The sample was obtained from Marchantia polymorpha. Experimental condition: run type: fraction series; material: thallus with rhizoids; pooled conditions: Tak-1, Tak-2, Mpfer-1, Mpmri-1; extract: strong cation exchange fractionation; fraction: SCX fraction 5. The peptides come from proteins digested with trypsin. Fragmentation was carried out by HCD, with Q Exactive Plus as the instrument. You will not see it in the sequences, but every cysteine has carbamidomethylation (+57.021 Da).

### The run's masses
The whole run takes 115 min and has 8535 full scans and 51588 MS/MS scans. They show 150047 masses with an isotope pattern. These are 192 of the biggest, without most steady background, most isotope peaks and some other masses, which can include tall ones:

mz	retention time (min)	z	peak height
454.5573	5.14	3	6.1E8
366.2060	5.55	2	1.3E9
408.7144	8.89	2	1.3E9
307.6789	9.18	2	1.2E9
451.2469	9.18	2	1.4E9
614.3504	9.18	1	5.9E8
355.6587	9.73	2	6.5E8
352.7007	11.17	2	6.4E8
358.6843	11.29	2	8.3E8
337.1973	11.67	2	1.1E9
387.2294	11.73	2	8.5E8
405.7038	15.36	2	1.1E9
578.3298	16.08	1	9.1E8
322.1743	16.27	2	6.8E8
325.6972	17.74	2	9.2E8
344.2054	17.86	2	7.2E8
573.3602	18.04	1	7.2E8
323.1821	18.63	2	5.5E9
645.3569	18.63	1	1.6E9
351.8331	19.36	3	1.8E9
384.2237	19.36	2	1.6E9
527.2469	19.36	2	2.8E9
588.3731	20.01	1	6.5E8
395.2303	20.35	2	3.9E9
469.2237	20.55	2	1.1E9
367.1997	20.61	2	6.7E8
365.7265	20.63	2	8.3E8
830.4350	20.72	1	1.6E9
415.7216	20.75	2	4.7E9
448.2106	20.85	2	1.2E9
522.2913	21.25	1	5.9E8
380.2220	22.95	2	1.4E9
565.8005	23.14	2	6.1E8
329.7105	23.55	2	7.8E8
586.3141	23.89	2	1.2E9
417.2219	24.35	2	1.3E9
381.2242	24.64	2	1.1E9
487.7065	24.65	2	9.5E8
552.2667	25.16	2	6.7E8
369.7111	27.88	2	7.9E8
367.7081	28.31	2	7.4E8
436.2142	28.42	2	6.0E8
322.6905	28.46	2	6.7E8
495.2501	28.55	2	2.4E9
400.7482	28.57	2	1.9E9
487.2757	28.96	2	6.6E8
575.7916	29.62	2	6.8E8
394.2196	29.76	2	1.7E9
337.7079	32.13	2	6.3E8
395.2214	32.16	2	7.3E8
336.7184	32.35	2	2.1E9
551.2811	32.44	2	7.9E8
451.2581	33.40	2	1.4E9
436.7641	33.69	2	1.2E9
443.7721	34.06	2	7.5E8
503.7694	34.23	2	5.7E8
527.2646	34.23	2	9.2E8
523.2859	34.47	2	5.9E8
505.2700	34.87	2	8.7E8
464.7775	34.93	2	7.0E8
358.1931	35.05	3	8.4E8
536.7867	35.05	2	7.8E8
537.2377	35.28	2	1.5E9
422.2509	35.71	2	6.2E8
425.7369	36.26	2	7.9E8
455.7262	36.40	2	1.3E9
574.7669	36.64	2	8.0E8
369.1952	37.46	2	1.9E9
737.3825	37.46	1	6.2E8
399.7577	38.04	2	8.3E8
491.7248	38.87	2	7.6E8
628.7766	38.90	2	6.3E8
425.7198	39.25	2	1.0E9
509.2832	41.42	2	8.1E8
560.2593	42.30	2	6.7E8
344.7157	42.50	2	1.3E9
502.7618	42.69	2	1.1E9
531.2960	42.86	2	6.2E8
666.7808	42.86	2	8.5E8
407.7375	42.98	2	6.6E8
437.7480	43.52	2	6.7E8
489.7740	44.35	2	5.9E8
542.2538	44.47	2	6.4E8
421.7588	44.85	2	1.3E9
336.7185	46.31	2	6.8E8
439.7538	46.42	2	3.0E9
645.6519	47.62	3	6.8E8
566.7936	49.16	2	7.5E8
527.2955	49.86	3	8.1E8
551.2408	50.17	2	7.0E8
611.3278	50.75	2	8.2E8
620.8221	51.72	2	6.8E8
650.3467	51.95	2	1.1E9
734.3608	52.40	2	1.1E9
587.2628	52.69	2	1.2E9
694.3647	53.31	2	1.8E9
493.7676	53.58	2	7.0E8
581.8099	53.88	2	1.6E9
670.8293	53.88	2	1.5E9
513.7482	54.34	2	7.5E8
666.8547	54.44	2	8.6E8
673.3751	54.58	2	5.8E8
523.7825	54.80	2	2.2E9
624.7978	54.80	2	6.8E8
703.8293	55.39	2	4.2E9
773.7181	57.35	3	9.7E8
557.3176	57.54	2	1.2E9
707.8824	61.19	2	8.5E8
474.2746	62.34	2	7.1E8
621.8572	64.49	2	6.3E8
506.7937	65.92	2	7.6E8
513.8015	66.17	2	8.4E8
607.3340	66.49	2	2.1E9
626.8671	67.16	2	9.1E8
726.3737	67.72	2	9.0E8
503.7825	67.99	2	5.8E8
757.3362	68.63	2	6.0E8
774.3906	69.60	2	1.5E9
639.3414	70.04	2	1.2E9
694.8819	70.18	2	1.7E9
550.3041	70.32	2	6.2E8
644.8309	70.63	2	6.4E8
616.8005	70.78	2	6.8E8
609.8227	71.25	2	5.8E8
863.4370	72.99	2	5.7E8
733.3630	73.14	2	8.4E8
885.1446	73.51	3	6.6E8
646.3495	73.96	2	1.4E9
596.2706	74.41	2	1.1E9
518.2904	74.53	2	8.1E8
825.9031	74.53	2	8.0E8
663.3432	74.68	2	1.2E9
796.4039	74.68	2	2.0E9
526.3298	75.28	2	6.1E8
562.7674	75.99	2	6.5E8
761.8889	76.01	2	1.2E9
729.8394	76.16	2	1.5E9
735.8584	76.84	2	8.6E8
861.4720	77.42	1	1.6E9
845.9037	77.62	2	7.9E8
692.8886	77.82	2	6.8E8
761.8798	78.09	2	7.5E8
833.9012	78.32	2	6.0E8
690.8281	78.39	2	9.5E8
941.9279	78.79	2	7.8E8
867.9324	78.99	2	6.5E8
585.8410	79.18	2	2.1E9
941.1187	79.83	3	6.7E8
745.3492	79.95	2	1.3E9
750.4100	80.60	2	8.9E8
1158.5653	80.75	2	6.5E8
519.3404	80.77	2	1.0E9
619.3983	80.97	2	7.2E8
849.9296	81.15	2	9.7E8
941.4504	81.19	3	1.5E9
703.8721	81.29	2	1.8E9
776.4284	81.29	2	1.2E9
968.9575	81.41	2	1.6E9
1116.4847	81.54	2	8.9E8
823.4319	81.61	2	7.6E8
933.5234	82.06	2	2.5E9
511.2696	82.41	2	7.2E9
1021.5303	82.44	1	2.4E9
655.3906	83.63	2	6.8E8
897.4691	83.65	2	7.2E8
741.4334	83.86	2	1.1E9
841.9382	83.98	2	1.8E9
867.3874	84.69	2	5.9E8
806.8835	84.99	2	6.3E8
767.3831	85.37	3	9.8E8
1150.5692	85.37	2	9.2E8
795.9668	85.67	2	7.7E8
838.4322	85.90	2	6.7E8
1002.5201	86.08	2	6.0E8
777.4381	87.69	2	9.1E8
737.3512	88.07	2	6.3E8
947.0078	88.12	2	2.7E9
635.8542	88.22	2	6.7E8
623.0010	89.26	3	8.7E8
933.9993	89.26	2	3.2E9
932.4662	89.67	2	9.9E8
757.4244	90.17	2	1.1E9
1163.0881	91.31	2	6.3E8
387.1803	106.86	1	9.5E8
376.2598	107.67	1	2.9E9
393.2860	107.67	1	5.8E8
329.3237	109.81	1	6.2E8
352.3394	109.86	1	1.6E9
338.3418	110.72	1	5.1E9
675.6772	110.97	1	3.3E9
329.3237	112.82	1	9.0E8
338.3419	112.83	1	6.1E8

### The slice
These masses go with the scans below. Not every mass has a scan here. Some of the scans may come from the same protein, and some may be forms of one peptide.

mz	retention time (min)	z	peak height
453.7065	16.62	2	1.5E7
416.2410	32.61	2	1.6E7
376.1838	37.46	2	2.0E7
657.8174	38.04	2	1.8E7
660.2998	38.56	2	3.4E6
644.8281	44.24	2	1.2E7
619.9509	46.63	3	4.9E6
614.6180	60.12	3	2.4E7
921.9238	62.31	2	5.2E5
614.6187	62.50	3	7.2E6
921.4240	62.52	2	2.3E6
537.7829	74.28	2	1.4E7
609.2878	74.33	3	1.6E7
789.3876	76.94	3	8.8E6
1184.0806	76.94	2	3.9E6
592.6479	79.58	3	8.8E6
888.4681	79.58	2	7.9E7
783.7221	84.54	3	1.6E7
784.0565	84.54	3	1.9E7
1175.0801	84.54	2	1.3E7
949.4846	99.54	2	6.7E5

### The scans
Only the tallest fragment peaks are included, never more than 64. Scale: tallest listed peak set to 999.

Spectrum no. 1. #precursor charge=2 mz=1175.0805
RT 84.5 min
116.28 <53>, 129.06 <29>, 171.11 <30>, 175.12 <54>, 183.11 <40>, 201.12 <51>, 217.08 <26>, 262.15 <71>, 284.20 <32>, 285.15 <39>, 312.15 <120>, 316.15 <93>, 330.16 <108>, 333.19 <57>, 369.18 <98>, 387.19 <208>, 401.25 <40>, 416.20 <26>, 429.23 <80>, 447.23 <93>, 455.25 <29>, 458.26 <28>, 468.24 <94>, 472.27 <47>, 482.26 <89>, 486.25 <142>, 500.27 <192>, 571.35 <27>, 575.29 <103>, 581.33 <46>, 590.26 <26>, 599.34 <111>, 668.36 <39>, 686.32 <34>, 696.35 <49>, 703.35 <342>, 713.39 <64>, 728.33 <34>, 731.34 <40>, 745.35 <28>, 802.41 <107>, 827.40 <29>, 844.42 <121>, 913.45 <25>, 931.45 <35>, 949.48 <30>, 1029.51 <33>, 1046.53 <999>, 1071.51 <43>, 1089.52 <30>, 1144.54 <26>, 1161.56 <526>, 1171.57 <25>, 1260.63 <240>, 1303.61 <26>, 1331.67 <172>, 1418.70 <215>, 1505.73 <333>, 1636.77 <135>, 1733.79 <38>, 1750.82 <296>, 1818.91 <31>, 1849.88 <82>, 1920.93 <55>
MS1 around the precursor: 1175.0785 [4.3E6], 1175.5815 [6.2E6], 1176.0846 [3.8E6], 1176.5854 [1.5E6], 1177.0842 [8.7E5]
Peak identities:
171.11 internal VA
175.12 y1
183.11 b2-H2O
201.12 b2
217.08 internal SE
262.15 y2
285.15 internal AVN
312.15 b3-H2O
316.15 internal SEV
330.16 b3
333.19 y3
387.19 internal SEVA
416.20 internal AVNM
429.23 b4
447.23 y4
472.27 a5
482.26 b5-H2O
500.27 b5
571.35 a6
575.29 y5
581.33 b6-H2O
599.34 b6
686.32 y6-NH3
696.35 b7-NH3
703.35 y6
713.39 b7
802.41 y7
827.40 b8-NH3
844.42 b8
913.45 b9-H2O
931.45 b9
949.48 y8
1029.51 y9-NH3
1046.53 y9
1071.51 b11-H2O
1089.52 b11
1144.54 y10-NH3
1161.56 y10
1171.57 b12-NH3
1260.63 y11
1303.61 b13
1331.67 y12
1418.70 y13
1505.73 y14
1636.77 y15
1733.79 y16-NH3
1750.82 y16
1849.88 y17
1920.93 y18
Best match: ISEVAVNMSSAVDPFVQQNASR, confident, 99%

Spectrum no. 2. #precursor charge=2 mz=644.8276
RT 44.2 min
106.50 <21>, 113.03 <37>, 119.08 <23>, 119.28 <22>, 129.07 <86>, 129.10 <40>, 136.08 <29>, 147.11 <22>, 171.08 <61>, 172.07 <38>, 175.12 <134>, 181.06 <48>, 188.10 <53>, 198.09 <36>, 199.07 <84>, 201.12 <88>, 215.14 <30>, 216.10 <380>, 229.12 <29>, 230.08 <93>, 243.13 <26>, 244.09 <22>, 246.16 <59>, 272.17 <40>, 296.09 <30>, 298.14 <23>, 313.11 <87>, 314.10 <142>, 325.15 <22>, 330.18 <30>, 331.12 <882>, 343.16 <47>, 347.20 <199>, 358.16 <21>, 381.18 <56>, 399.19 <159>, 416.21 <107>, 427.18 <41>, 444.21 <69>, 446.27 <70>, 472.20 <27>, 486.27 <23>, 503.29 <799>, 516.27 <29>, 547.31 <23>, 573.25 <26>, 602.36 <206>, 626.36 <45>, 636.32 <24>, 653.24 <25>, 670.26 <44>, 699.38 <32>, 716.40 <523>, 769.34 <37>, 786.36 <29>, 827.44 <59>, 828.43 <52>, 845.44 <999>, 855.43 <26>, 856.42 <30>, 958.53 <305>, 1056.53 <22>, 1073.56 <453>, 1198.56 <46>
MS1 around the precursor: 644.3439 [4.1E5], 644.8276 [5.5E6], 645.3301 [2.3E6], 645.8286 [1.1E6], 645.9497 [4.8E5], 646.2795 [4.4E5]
Peak identities:
175.12 y1
188.10 a2
198.09 b2-H2O
199.07 b2-NH3
201.12 internal VT
215.14 internal IE-CO
216.10 b2
229.12 internal DI
230.08 internal ND
243.13 internal IE
244.09 internal EN
246.16 y2
313.11 b3-H2O
314.10 b3-NH3
330.18 y3-NH3
331.12 b3
343.16 internal NDI
347.20 y3
358.16 internal DIE
416.21 a4
427.18 b4-NH3
444.21 b4
446.27 y4
472.20 internal NDIE
486.27 y5-NH3
503.29 y5
573.25 b5
602.36 y6
636.32 parent-NH3++
670.26 b6-NH3
699.38 y7-NH3
716.40 y7
769.34 b7-NH3
786.36 b7
827.44 y8-H2O
828.43 y8-NH3
845.44 y8
958.53 y9
1056.53 y10-NH3
1073.56 y10
Best match: TNDIENVGVTAR, confident, 99%

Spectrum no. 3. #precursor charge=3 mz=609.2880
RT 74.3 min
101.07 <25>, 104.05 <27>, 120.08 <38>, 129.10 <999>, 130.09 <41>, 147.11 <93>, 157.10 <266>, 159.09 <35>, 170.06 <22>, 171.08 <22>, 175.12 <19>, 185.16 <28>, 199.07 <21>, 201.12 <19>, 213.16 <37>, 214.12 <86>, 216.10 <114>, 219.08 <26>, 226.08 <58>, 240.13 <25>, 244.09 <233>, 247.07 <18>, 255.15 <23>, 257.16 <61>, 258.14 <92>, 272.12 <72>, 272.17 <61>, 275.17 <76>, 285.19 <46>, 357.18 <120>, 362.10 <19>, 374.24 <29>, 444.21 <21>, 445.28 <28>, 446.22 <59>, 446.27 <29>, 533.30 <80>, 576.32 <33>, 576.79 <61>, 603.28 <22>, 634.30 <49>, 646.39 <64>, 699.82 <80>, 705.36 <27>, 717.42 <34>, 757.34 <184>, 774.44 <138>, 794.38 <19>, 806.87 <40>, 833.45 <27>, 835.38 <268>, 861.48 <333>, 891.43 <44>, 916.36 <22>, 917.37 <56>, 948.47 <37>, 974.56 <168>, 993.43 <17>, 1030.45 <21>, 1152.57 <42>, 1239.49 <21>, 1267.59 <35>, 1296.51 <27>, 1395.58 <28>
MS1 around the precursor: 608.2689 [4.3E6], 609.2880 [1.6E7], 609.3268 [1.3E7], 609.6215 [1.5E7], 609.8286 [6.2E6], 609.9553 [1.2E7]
Peak identities:
101.07 imm. Q
104.05 imm. M
120.08 imm. F
129.10 a2
130.09 y1-NH3
147.11 y1
157.10 b2
214.12 b3
219.08 internal DM-CO
247.07 internal DM
257.16 y2-H2O
258.14 y2-NH3
272.12 internal GVD
275.17 y2
362.10 internal DMD
374.24 y3
445.28 y4
576.32 y5
576.79 y10++
603.28 parent-H2O+++
634.30 y11++
699.82 y12++
705.36 y6
757.34 y13++
806.87 y14++
833.45 y7
835.38 y15++
948.47 y8
1152.57 y10
1267.59 y11
Best match: GVGVDMDGFDKEMAVQK, confident, 99%

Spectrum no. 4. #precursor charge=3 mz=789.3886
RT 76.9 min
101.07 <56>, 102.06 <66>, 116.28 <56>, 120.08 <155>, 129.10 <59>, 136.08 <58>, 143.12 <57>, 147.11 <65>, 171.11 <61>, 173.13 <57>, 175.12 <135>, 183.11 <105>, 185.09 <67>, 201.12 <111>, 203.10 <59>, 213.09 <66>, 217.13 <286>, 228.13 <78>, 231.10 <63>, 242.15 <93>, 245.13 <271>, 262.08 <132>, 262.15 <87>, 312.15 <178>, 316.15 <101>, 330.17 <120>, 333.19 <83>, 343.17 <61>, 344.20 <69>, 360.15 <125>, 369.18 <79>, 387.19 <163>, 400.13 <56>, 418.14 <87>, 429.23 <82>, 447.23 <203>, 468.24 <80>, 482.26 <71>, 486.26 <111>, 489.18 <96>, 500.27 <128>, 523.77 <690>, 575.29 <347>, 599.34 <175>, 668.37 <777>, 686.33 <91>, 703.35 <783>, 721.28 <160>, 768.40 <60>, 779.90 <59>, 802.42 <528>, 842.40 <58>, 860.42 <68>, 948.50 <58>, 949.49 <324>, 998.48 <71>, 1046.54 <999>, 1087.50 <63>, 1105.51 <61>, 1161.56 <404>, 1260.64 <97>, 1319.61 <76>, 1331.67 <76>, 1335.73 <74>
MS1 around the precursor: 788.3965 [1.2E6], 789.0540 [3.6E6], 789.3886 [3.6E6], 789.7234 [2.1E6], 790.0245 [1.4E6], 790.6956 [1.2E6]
Peak identities:
101.07 imm. Q
102.06 imm. E
120.08 imm. F
143.12 internal VA-CO
171.11 internal VA
173.13 a2
175.12 y1
183.11 b2-H2O
185.09 internal DP-CO
201.12 b2
213.09 internal DP
217.13 internal PF-CO
228.13 internal VQ
245.13 internal PF
262.08 internal NM(+15.99)
262.15 y2
312.15 b3-H2O
316.15 internal SEV
330.17 b3
333.19 y3
343.17 y6-H2O++
344.20 internal PFV
360.15 internal DPF
387.19 internal SEVA
429.23 b4
447.23 y4
482.26 b5-H2O
500.27 b5
523.77 y9++
575.29 y5
599.34 b6
686.33 y6-NH3
703.35 y6
802.42 y7
842.40 b8-H2O
860.42 b8
949.49 y8
1046.54 y9
1087.50 b11-H2O
1105.51 b11
1161.56 y10
1260.64 y11
1319.61 b13
1331.67 y12
Best match: ISEVAVNM(+15.99)SSAVDPFVQQNASR at M+1, confident, 99%

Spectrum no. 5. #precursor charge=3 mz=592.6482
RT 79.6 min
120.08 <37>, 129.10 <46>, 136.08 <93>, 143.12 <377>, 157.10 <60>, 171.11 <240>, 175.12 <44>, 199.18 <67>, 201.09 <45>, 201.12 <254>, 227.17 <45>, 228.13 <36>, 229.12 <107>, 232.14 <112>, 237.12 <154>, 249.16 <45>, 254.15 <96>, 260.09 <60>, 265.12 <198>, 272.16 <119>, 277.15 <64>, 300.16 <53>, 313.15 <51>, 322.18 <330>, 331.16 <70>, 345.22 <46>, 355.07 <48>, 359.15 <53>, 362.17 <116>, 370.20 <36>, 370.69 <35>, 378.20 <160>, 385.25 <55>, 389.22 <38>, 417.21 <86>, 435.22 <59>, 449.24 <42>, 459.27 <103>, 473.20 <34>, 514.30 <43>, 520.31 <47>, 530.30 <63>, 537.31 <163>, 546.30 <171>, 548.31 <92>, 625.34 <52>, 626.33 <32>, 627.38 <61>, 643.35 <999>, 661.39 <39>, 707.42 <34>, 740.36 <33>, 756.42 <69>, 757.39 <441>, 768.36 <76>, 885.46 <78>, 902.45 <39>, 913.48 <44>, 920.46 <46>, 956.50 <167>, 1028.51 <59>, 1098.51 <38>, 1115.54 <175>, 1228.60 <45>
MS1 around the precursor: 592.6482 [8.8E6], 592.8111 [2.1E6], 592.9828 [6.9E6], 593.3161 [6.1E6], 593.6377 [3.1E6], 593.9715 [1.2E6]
Peak identities:
129.10 internal GV-CO
136.08 imm. Y
143.12 a2
157.10 internal GV
171.11 b2
175.12 y1
199.18 internal LI-CO
201.12 internal VT
227.17 internal LI
228.13 internal NI
232.14 y2
237.12 internal TY-CO
249.16 internal YL-CO
254.15 b3-H2O
260.09 internal SDG
265.12 internal TY
272.16 b3
277.15 internal YL
322.18 y6++
345.22 y3
359.15 internal SDGV
370.20 y7-H2O++
370.69 y7-NH3++
378.20 internal TYL
417.21 b4-H2O
435.22 b4
459.27 y4
520.31 a5
530.30 b5-H2O
546.30 y5
548.31 b5
625.34 y6-H2O
626.33 y6-NH3
643.35 y6
661.39 b6
740.36 y7-NH3
757.39 y7
902.45 b9-H2O
913.48 y9
920.46 b9
1028.51 y10
1098.51 y11-NH3
1115.54 y11
Best match: AVTYLISDGVNPSNIGR, confident, 99%

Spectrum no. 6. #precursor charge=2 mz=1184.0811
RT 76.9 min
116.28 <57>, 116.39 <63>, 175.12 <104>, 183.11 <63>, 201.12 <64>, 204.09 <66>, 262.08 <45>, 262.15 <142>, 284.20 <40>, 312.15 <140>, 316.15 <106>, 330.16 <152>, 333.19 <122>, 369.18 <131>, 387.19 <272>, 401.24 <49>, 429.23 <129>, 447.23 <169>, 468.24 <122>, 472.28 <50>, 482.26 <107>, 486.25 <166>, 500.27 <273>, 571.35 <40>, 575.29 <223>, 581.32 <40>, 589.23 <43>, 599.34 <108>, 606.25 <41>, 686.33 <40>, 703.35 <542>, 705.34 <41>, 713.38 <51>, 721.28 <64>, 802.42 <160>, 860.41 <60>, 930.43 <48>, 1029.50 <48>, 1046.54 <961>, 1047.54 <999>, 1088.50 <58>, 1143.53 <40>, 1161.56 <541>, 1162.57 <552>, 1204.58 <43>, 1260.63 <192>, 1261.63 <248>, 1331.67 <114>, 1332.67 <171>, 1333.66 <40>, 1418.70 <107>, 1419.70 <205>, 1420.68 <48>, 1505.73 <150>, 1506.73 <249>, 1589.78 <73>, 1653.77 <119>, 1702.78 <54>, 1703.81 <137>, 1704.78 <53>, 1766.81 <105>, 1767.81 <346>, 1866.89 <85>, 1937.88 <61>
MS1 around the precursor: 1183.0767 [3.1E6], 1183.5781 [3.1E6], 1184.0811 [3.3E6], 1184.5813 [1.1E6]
Peak identities:
175.12 y1
183.11 b2-H2O
201.12 b2
262.08 internal NM(+15.99)
262.15 y2
312.15 b3-H2O
316.15 internal SEV
330.16 b3
333.19 y3
387.19 internal SEVA
401.24 a4
429.23 b4
447.23 y4
472.28 a5
482.26 b5-H2O
500.27 b5
571.35 a6
575.29 y5
581.32 b6-H2O
599.34 b6
703.35 y6
713.38 b7
802.42 y7
930.43 b9-NH3
1046.54 y9
1047.54 y9 iso1
1088.50 b11-NH3
1161.56 y10
1162.57 y10 iso1
1204.58 b12
1260.63 y11
1261.63 y11 iso1
1331.67 y12
1332.67 y12 iso1
1418.70 y13
1419.70 y13 iso1
1505.73 y14
1506.73 y14 iso1
1766.81 y16
1767.81 y16 iso1
Best match: ISEVAVNM(+15.99)SSAVDPFVQQNASR at M+2, confident, 99%

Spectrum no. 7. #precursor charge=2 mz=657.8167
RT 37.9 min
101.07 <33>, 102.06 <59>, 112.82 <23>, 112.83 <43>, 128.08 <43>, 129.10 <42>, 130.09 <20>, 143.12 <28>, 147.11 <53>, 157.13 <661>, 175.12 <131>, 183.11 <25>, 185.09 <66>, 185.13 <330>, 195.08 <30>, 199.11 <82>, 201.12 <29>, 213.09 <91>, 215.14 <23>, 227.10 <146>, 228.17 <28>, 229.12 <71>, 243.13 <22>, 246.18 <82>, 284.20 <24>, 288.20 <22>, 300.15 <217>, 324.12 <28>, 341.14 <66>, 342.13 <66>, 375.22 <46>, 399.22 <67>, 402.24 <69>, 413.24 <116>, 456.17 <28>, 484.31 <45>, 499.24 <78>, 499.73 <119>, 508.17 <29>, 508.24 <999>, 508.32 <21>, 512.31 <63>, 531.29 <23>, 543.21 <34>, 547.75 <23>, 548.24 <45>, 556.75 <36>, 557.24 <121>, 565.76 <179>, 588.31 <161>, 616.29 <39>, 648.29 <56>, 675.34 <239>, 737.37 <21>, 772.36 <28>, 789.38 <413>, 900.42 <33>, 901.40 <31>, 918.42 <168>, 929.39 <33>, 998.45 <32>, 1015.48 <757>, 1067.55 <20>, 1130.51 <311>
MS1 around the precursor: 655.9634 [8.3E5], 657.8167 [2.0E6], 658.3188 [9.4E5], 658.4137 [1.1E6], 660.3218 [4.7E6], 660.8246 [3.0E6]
Peak identities:
102.06 imm. E
157.13 a2
175.12 y1
185.09 internal DP-CO
185.13 b2
199.11 internal PE-CO
201.12 internal ID-CO
213.09 internal DP
227.10 internal PE
229.12 internal ID
288.20 y2
300.15 b3
324.12 internal DPE-H2O
341.14 internal PEN
342.13 internal DPE
402.24 y3
456.17 internal DPEN
499.24 y9-H2O++
499.73 y9-NH3++
508.24 y9++
531.29 y4
556.75 y10-H2O++
557.24 y10-NH3++
565.76 y10++
588.31 y5
675.34 y6
772.36 y7-NH3
789.38 y7
900.42 y8-H2O
901.40 y8-NH3
918.42 y8
998.45 y9-NH3
1015.48 y9
1130.51 y10
Best match: AIDPENSGENIR, confident, 99%

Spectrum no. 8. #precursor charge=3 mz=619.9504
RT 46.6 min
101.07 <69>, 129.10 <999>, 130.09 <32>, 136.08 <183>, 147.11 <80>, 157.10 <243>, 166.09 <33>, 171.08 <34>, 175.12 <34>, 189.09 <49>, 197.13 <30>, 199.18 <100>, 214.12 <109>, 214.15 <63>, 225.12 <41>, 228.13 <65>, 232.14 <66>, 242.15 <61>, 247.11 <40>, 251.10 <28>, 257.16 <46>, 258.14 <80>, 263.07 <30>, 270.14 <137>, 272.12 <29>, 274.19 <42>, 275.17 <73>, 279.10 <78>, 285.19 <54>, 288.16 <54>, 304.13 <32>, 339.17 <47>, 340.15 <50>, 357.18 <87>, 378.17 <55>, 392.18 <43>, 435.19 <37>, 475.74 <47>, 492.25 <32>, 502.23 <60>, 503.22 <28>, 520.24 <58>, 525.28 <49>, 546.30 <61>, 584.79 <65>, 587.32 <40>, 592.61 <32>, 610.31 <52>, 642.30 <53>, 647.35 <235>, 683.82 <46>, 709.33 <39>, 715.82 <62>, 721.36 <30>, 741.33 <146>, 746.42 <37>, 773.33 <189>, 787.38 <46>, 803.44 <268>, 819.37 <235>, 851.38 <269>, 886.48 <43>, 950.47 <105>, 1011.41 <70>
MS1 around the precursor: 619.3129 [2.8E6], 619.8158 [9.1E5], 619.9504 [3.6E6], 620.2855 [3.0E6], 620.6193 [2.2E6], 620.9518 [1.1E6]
Against scan 3, this peptide measures about 31.99 Da heavier. The peaks in common include that scan's b2, b3, y1 and y2. Shifted by that mass, divided by the ion's charge: that scan's y12++ to 715.82, y13++ to 773.33, y15++ to 851.38.
Peak identities:
101.07 imm. Q
129.10 a2
130.09 y1-NH3
147.11 y1
157.10 b2
214.12 b3
257.16 y2-H2O
258.14 y2-NH3
272.12 internal GVD
275.17 y2
520.24 internal FDKE
584.79 y10++
642.30 y11++
683.82 y12-CH4SO++
715.82 y12++
721.36 y6
741.33 y13-CH4SO++
773.33 y13++
819.37 y15-CH4SO++
851.38 y15++
Best match: GVGVDM(+15.99)DGFDKEM(+15.99)AVQK, confident, 99%
Apparently also in the isolation window: STVM(+15.99)GVTSQVGR/2 at m/z 619.31, with y1 175.12, b2 189.09, y2 232.14, b3 288.16, b4 435.19, y5 546.30, y6 647.35, y8 803.44, y9 950.47

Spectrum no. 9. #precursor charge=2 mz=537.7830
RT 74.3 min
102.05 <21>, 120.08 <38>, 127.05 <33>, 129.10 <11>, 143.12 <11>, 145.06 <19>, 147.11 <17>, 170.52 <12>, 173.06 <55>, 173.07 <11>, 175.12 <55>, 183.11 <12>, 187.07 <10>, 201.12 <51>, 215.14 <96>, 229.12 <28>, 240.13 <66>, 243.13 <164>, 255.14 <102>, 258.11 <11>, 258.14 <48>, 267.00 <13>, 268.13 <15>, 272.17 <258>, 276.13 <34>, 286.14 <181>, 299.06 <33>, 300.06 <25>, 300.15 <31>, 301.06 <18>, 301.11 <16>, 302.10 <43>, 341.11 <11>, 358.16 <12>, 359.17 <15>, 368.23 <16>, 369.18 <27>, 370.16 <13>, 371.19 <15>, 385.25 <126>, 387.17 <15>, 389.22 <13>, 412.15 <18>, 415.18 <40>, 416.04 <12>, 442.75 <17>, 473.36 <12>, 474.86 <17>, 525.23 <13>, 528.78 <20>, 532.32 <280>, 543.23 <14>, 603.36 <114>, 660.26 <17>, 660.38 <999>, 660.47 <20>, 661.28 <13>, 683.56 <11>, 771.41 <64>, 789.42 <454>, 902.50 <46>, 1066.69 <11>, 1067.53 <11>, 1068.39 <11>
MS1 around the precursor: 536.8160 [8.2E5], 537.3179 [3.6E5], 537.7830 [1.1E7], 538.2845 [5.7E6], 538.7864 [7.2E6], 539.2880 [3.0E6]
Peak identities:
102.05 imm. E
120.08 imm. F
145.06 a2
173.06 b2
175.12 y1
187.07 internal EG
201.12 internal DL-CO
215.14 internal LE-CO
229.12 internal DL
243.13 internal LE
255.14 y2-NH3
258.11 internal EGA
258.14 a3
268.13 b3-H2O
272.17 y2
276.13 internal GAF
286.14 b3
300.15 internal LEG
358.16 internal DLE
368.23 y3-NH3
371.19 internal LEGA
385.25 y3
389.22 internal GAFL
415.18 b4
442.75 y8-H2O++
525.23 b6-H2O
528.78 parent-H2O++
532.32 y4
603.36 y5
660.38 y6
771.41 y7-H2O
789.42 y7
902.50 y8
Best match: GDLEGAFLPR, confident, 99%

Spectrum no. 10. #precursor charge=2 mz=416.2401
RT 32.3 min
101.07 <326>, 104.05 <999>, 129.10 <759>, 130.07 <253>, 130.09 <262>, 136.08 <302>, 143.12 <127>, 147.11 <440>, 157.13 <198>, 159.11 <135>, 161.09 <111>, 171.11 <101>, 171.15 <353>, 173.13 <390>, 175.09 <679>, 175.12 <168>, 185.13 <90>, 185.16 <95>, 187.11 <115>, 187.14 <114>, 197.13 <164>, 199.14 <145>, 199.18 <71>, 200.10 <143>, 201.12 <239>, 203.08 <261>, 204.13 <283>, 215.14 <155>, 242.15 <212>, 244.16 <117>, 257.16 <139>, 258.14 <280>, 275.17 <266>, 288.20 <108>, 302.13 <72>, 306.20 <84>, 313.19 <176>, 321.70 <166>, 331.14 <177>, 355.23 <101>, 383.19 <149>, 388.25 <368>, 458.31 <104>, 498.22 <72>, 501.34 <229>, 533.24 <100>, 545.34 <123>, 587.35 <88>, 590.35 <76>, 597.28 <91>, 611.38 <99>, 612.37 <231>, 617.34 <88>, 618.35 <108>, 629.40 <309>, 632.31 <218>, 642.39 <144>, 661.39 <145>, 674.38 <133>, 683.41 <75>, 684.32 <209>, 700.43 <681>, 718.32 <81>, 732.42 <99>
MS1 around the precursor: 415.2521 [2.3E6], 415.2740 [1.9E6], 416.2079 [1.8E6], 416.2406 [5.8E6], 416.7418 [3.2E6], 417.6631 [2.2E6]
Peak identities:
101.07 imm. Q
104.05 imm. M
129.10 y1-H2O
130.09 y1-NH3
147.11 y1
175.09 a2
203.08 b2
257.16 y2-H2O
258.14 y2-NH3
275.17 y2
313.19 internal AQI
331.14 b3
355.23 internal QIL
388.25 y3
501.34 y4
612.37 y5-NH3
629.40 y5
683.41 y6-NH3
700.43 y6
Best match: MAQILQK, confident, 99%

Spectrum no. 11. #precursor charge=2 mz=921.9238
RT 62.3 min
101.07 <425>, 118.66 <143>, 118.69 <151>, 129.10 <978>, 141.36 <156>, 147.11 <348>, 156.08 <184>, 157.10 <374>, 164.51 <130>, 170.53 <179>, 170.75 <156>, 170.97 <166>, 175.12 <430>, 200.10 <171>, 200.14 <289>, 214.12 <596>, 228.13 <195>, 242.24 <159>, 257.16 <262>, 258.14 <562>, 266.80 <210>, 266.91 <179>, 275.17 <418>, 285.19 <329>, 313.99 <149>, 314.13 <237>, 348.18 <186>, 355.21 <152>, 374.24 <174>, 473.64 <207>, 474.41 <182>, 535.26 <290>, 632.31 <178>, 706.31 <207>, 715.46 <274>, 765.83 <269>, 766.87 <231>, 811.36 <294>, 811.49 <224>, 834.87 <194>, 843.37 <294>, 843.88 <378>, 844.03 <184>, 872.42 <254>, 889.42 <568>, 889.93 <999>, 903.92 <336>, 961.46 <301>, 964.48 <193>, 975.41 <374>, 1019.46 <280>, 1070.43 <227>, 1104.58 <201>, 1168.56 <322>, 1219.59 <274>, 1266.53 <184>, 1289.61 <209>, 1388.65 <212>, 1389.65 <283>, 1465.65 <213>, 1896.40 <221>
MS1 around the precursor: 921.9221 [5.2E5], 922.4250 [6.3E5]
Peak identities:
101.07 imm. Q
129.10 a2
147.11 y1
157.10 b2
214.12 b3
257.16 y2-H2O
258.14 y2-NH3
275.17 y2
374.24 y3
834.87 y15-NH3++
964.48 y8
1168.56 y10
1219.59 y11-CH4SO
Best match: GVGVDMDGFDKEM(+15.99)AVQK at M+1, probable, 85%

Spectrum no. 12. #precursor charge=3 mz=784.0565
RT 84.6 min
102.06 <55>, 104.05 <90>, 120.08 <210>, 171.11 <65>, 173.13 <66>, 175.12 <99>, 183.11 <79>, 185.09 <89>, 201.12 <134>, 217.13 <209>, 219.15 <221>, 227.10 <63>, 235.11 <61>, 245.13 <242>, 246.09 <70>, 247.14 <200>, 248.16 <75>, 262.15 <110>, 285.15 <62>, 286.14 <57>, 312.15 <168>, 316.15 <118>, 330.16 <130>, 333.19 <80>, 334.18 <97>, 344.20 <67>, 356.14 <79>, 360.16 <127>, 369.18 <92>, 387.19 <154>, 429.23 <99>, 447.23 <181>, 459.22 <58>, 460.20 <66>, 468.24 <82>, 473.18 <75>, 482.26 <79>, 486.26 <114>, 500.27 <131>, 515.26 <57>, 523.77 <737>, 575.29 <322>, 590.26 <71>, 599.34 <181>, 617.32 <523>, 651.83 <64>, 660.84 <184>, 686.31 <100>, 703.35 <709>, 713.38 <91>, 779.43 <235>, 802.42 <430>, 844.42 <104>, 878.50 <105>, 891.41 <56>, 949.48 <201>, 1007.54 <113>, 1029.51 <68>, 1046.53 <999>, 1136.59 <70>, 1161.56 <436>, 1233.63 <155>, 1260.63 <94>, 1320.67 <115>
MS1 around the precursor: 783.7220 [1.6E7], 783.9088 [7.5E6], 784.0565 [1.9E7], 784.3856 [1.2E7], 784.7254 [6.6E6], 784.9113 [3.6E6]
Peak identities:
102.06 imm. E
104.05 imm. M
120.08 imm. F
171.11 internal VA
173.13 a2
175.12 y1
183.11 b2-H2O
201.12 b2
217.13 internal PF-CO
219.15 internal FV-CO
245.13 internal PF
246.09 internal NM
247.14 internal FV
262.15 y2
285.15 internal AVN
286.14 internal AVD
312.15 b3-H2O
316.15 internal SEV
330.16 b3
333.19 y3
344.20 internal PFV
360.16 internal DPF
387.19 internal SEVA
429.23 b4
447.23 y4
459.22 internal VDPF
482.26 b5-H2O
500.27 b5
515.26 y9-NH3++
523.77 y9++
575.29 y5
599.34 b6
686.31 y6-NH3
703.35 y6
713.38 b7
802.42 y7
844.42 b8
949.48 y8
1029.51 y9-NH3
1046.53 y9
1161.56 y10
1260.63 y11
Best match: ISEVAVNMSSAVDPFVQQNASR at M+1, confident, 99%

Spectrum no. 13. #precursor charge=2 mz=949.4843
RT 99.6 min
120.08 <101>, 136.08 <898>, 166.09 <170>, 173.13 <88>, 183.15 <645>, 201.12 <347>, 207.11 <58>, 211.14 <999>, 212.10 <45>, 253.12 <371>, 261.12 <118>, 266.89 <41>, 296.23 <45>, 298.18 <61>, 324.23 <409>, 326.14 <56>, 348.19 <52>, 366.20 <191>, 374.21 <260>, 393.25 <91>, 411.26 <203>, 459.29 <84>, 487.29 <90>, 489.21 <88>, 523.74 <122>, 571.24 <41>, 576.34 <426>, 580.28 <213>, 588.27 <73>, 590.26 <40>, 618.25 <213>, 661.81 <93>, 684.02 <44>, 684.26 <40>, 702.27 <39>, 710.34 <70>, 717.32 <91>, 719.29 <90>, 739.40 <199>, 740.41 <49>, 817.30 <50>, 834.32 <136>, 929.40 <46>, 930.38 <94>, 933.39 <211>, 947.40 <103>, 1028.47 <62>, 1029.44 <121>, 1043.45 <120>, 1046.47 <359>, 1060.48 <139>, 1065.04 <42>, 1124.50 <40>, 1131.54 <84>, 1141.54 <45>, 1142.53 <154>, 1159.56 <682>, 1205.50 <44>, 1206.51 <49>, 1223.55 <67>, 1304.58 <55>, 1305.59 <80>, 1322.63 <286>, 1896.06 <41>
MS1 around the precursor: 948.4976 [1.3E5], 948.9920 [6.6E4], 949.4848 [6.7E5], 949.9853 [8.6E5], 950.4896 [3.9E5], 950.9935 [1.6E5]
Peak identities:
120.08 imm. F
136.08 imm. Y
166.09 y1
173.13 internal IS-CO
183.15 internal PI-CO
201.12 internal IS
211.14 internal PI
212.10 internal PN
253.12 y2
261.12 internal YP
324.23 internal PII
326.14 internal PNN
348.19 y3-H2O
366.20 y3
374.21 internal IYP
411.26 internal PIIS
487.29 internal LIYP
489.21 internal PNNY
571.24 b5-NH3
576.34 y5
588.27 b5
618.25 internal PNNYE
717.32 b6
719.29 internal PNNYET
739.40 y6
933.39 b8
1028.47 b9-H2O
1029.44 b9-NH3
1046.47 b9
1142.53 b10-NH3
1159.56 b10
1305.59 b11-NH3
1322.63 b11
Best match: VPNNYETDLIYPIISF, confident, 99%

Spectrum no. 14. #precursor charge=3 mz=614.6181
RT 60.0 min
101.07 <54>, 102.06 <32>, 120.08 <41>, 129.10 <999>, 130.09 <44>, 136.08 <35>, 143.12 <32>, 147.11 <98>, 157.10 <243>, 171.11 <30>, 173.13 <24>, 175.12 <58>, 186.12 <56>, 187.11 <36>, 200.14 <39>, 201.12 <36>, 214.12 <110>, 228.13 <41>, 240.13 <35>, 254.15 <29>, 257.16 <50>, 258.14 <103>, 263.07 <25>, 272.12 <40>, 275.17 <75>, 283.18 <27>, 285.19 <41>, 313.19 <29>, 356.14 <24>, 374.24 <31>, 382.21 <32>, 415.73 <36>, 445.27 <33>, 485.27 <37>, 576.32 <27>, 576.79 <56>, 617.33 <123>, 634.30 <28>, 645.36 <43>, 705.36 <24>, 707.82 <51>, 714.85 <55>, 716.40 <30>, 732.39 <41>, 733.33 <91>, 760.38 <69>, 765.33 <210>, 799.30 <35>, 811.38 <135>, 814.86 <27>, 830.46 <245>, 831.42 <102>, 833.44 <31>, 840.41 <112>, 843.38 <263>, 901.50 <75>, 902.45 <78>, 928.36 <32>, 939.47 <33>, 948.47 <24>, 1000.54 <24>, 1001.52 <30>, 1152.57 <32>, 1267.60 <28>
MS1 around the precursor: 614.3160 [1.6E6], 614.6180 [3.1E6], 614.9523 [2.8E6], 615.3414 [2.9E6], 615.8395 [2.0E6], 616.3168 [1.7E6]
Relative to scan 8, this peptide measures about 16.00 Da lighter. The peaks in common include that scan's b2, b3, y1 and y2. Moved by the same mass, divided by the ion's charge: that scan's y6 to 705.36, y10++ to 576.79, y11++ to 634.30, y12++ to 707.82, y13++ to 765.33.
Peak identities:
101.07 imm. Q
102.06 imm. E
120.08 imm. F
129.10 a2
130.09 y1-NH3
143.12 internal AV-CO
147.11 y1
157.10 b2
171.11 internal AV
186.12 a3
200.14 internal VQ-CO
214.12 b3
228.13 internal VQ
257.16 y2-H2O
258.14 y2-NH3
263.07 internal DM(+15.99)
272.12 internal GVD
275.17 y2
285.19 a4
313.19 b4
374.24 y3
445.27 y4
576.32 y5
576.79 y10++
634.30 y11++
705.36 y6
707.82 y12++
733.33 y13-CH4SO++
765.33 y13++
811.38 y15-CH4SO++
814.86 y14++
833.44 y7
843.38 y15++
948.47 y8
1152.57 y10
1267.60 y11
Best match: GVGVDM(+15.99)DGFDKEMAVQK, confident, 99%

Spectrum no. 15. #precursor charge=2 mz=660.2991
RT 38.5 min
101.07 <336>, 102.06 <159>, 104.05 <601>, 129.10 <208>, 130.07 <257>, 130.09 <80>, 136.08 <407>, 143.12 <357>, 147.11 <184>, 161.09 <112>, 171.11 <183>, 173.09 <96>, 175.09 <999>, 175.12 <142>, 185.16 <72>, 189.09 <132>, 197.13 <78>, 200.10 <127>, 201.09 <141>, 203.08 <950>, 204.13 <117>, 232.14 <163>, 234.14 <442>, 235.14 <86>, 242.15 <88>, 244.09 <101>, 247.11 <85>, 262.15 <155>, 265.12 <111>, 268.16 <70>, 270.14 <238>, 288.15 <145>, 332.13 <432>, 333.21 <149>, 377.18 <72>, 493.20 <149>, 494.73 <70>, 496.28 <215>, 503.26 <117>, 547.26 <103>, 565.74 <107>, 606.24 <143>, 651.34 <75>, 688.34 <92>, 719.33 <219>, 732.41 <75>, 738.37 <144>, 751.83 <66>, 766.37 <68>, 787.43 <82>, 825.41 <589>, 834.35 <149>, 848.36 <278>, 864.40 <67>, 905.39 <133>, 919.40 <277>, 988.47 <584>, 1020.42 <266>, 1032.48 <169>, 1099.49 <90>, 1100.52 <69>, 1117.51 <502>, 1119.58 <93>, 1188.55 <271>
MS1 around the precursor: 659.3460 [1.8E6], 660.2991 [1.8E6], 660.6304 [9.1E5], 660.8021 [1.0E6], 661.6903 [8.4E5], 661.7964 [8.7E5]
Peak identities:
101.07 imm. Q
143.12 a2
171.11 b2
175.12 y1
262.15 y2
377.18 y3
565.74 y10-H2O++
719.33 y6
834.35 y7
905.39 y8
1020.42 y9
Best match: GLQDADLNDDSR at M+1, probable, 90%

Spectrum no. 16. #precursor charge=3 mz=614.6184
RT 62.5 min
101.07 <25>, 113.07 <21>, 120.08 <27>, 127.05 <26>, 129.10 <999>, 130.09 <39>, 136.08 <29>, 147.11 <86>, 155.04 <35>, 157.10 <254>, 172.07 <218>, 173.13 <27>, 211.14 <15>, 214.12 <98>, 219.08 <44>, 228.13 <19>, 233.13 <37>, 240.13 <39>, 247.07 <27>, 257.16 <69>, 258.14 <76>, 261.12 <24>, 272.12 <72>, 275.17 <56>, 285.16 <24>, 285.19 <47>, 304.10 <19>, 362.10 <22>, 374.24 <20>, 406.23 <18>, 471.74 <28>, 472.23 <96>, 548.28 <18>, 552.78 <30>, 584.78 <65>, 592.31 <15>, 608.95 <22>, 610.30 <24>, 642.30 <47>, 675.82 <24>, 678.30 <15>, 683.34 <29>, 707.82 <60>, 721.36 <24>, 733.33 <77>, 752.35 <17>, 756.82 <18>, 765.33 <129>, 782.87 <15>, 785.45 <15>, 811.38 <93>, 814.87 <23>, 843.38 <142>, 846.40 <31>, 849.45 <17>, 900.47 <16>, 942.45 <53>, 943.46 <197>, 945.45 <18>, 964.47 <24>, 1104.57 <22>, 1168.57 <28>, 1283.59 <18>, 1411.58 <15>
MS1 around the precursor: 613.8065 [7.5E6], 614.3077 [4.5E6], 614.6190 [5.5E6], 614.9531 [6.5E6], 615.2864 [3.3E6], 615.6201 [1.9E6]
Same precursor as scan 14, but 2 min later. A modification may sit on another residue here, which would move the fragments between the two sites. Shared peaks include that scan's b3, y1, y2, y3, y12++, y13++, y14++ and y15++.
Peak identities:
101.07 imm. Q
120.08 imm. F
129.10 a2
130.09 y1-NH3
147.11 y1
157.10 b2
214.12 b3
219.08 internal M(+15.99)A
228.13 internal VQ
247.07 internal DM
257.16 y2-H2O
258.14 y2-NH3
272.12 internal GVD
275.17 y2
304.10 internal MDG
362.10 internal DMD
374.24 y3
552.78 y10-CH4SO++
584.78 y10++
592.31 y5
610.30 y11-CH4SO++
642.30 y11++
675.82 y12-CH4SO++
707.82 y12++
721.36 y6
733.33 y13-CH4SO++
756.82 y13-NH3++
765.33 y13++
782.87 y14-CH4SO++
785.45 y7-CH4SO
811.38 y15-CH4SO++
814.87 y14++
843.38 y15++
849.45 y7
900.47 y8-CH4SO
964.47 y8
1104.57 y10-CH4SO
1168.57 y10
1283.59 y11
Best match: GVGVDMDGFDKEM(+15.99)AVQK, confident, 99%

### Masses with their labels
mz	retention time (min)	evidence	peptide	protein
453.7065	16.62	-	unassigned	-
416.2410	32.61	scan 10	MAQILQK	Probable alanine--tRNA ligase, chloroplastic (A0A176WPA5)
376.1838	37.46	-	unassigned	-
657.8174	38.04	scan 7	AIDPENSGENIR	Probable alanine--tRNA ligase, chloroplastic (A0A176WPA5)
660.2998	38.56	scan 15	GLQDADLNDDSR at M+1	Probable alanine--tRNA ligase, chloroplastic (A0A176WPA5)
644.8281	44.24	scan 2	TNDIENVGVTAR	Probable alanine--tRNA ligase, chloroplastic (A0A176WPA5)
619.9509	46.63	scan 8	GVGVDM(+15.99)DGFDKEM(+15.99)AVQK	Probable alanine--tRNA ligase, chloroplastic (A0A176WPA5)
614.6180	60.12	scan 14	GVGVDM(+15.99)DGFDKEMAVQK	Probable alanine--tRNA ligase, chloroplastic (A0A176WPA5)
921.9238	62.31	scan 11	GVGVDMDGFDKEM(+15.99)AVQK at M+1	Probable alanine--tRNA ligase, chloroplastic (A0A176WPA5)
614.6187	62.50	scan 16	GVGVDMDGFDKEM(+15.99)AVQK	Probable alanine--tRNA ligase, chloroplastic (A0A176WPA5)
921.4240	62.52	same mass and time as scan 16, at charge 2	GVGVDMDGFDKEM(+15.99)AVQK	Probable alanine--tRNA ligase, chloroplastic (A0A176WPA5)
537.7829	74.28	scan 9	GDLEGAFLPR	Probable alanine--tRNA ligase, chloroplastic (A0A176WPA5)
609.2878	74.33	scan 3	GVGVDMDGFDKEMAVQK	Probable alanine--tRNA ligase, chloroplastic (A0A176WPA5)
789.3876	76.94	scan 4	ISEVAVNM(+15.99)SSAVDPFVQQNASR at M+1	Probable alanine--tRNA ligase, chloroplastic (A0A176WPA5)
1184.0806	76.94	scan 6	ISEVAVNM(+15.99)SSAVDPFVQQNASR at M+2	Probable alanine--tRNA ligase, chloroplastic (A0A176WPA5)
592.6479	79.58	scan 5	AVTYLISDGVNPSNIGR	Probable alanine--tRNA ligase, chloroplastic (A0A176WPA5)
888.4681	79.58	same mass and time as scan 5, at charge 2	AVTYLISDGVNPSNIGR	Probable alanine--tRNA ligase, chloroplastic (A0A176WPA5)
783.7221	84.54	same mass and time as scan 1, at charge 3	ISEVAVNMSSAVDPFVQQNASR	Probable alanine--tRNA ligase, chloroplastic (A0A176WPA5)
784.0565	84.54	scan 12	ISEVAVNMSSAVDPFVQQNASR at M+1	Probable alanine--tRNA ligase, chloroplastic (A0A176WPA5)
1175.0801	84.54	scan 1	ISEVAVNMSSAVDPFVQQNASR	Probable alanine--tRNA ligase, chloroplastic (A0A176WPA5)
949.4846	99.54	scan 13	VPNNYETDLIYPIISF	Probable alanine--tRNA ligase, chloroplastic (A0A176WPA5)

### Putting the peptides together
- Scans 1, 2, 3, 4, 5, 6, 7, 8, 9, 10, 11, 12, 13, 14, 15 and 16: 9 peptides of Probable alanine--tRNA ligase, chloroplastic (AXG93_1864s1150, A0A176WPA5). These scans cover residues 81-92, 153-164, 263-274, 311-333, 362-378, 404-435 and 506-522 of its 984 residues.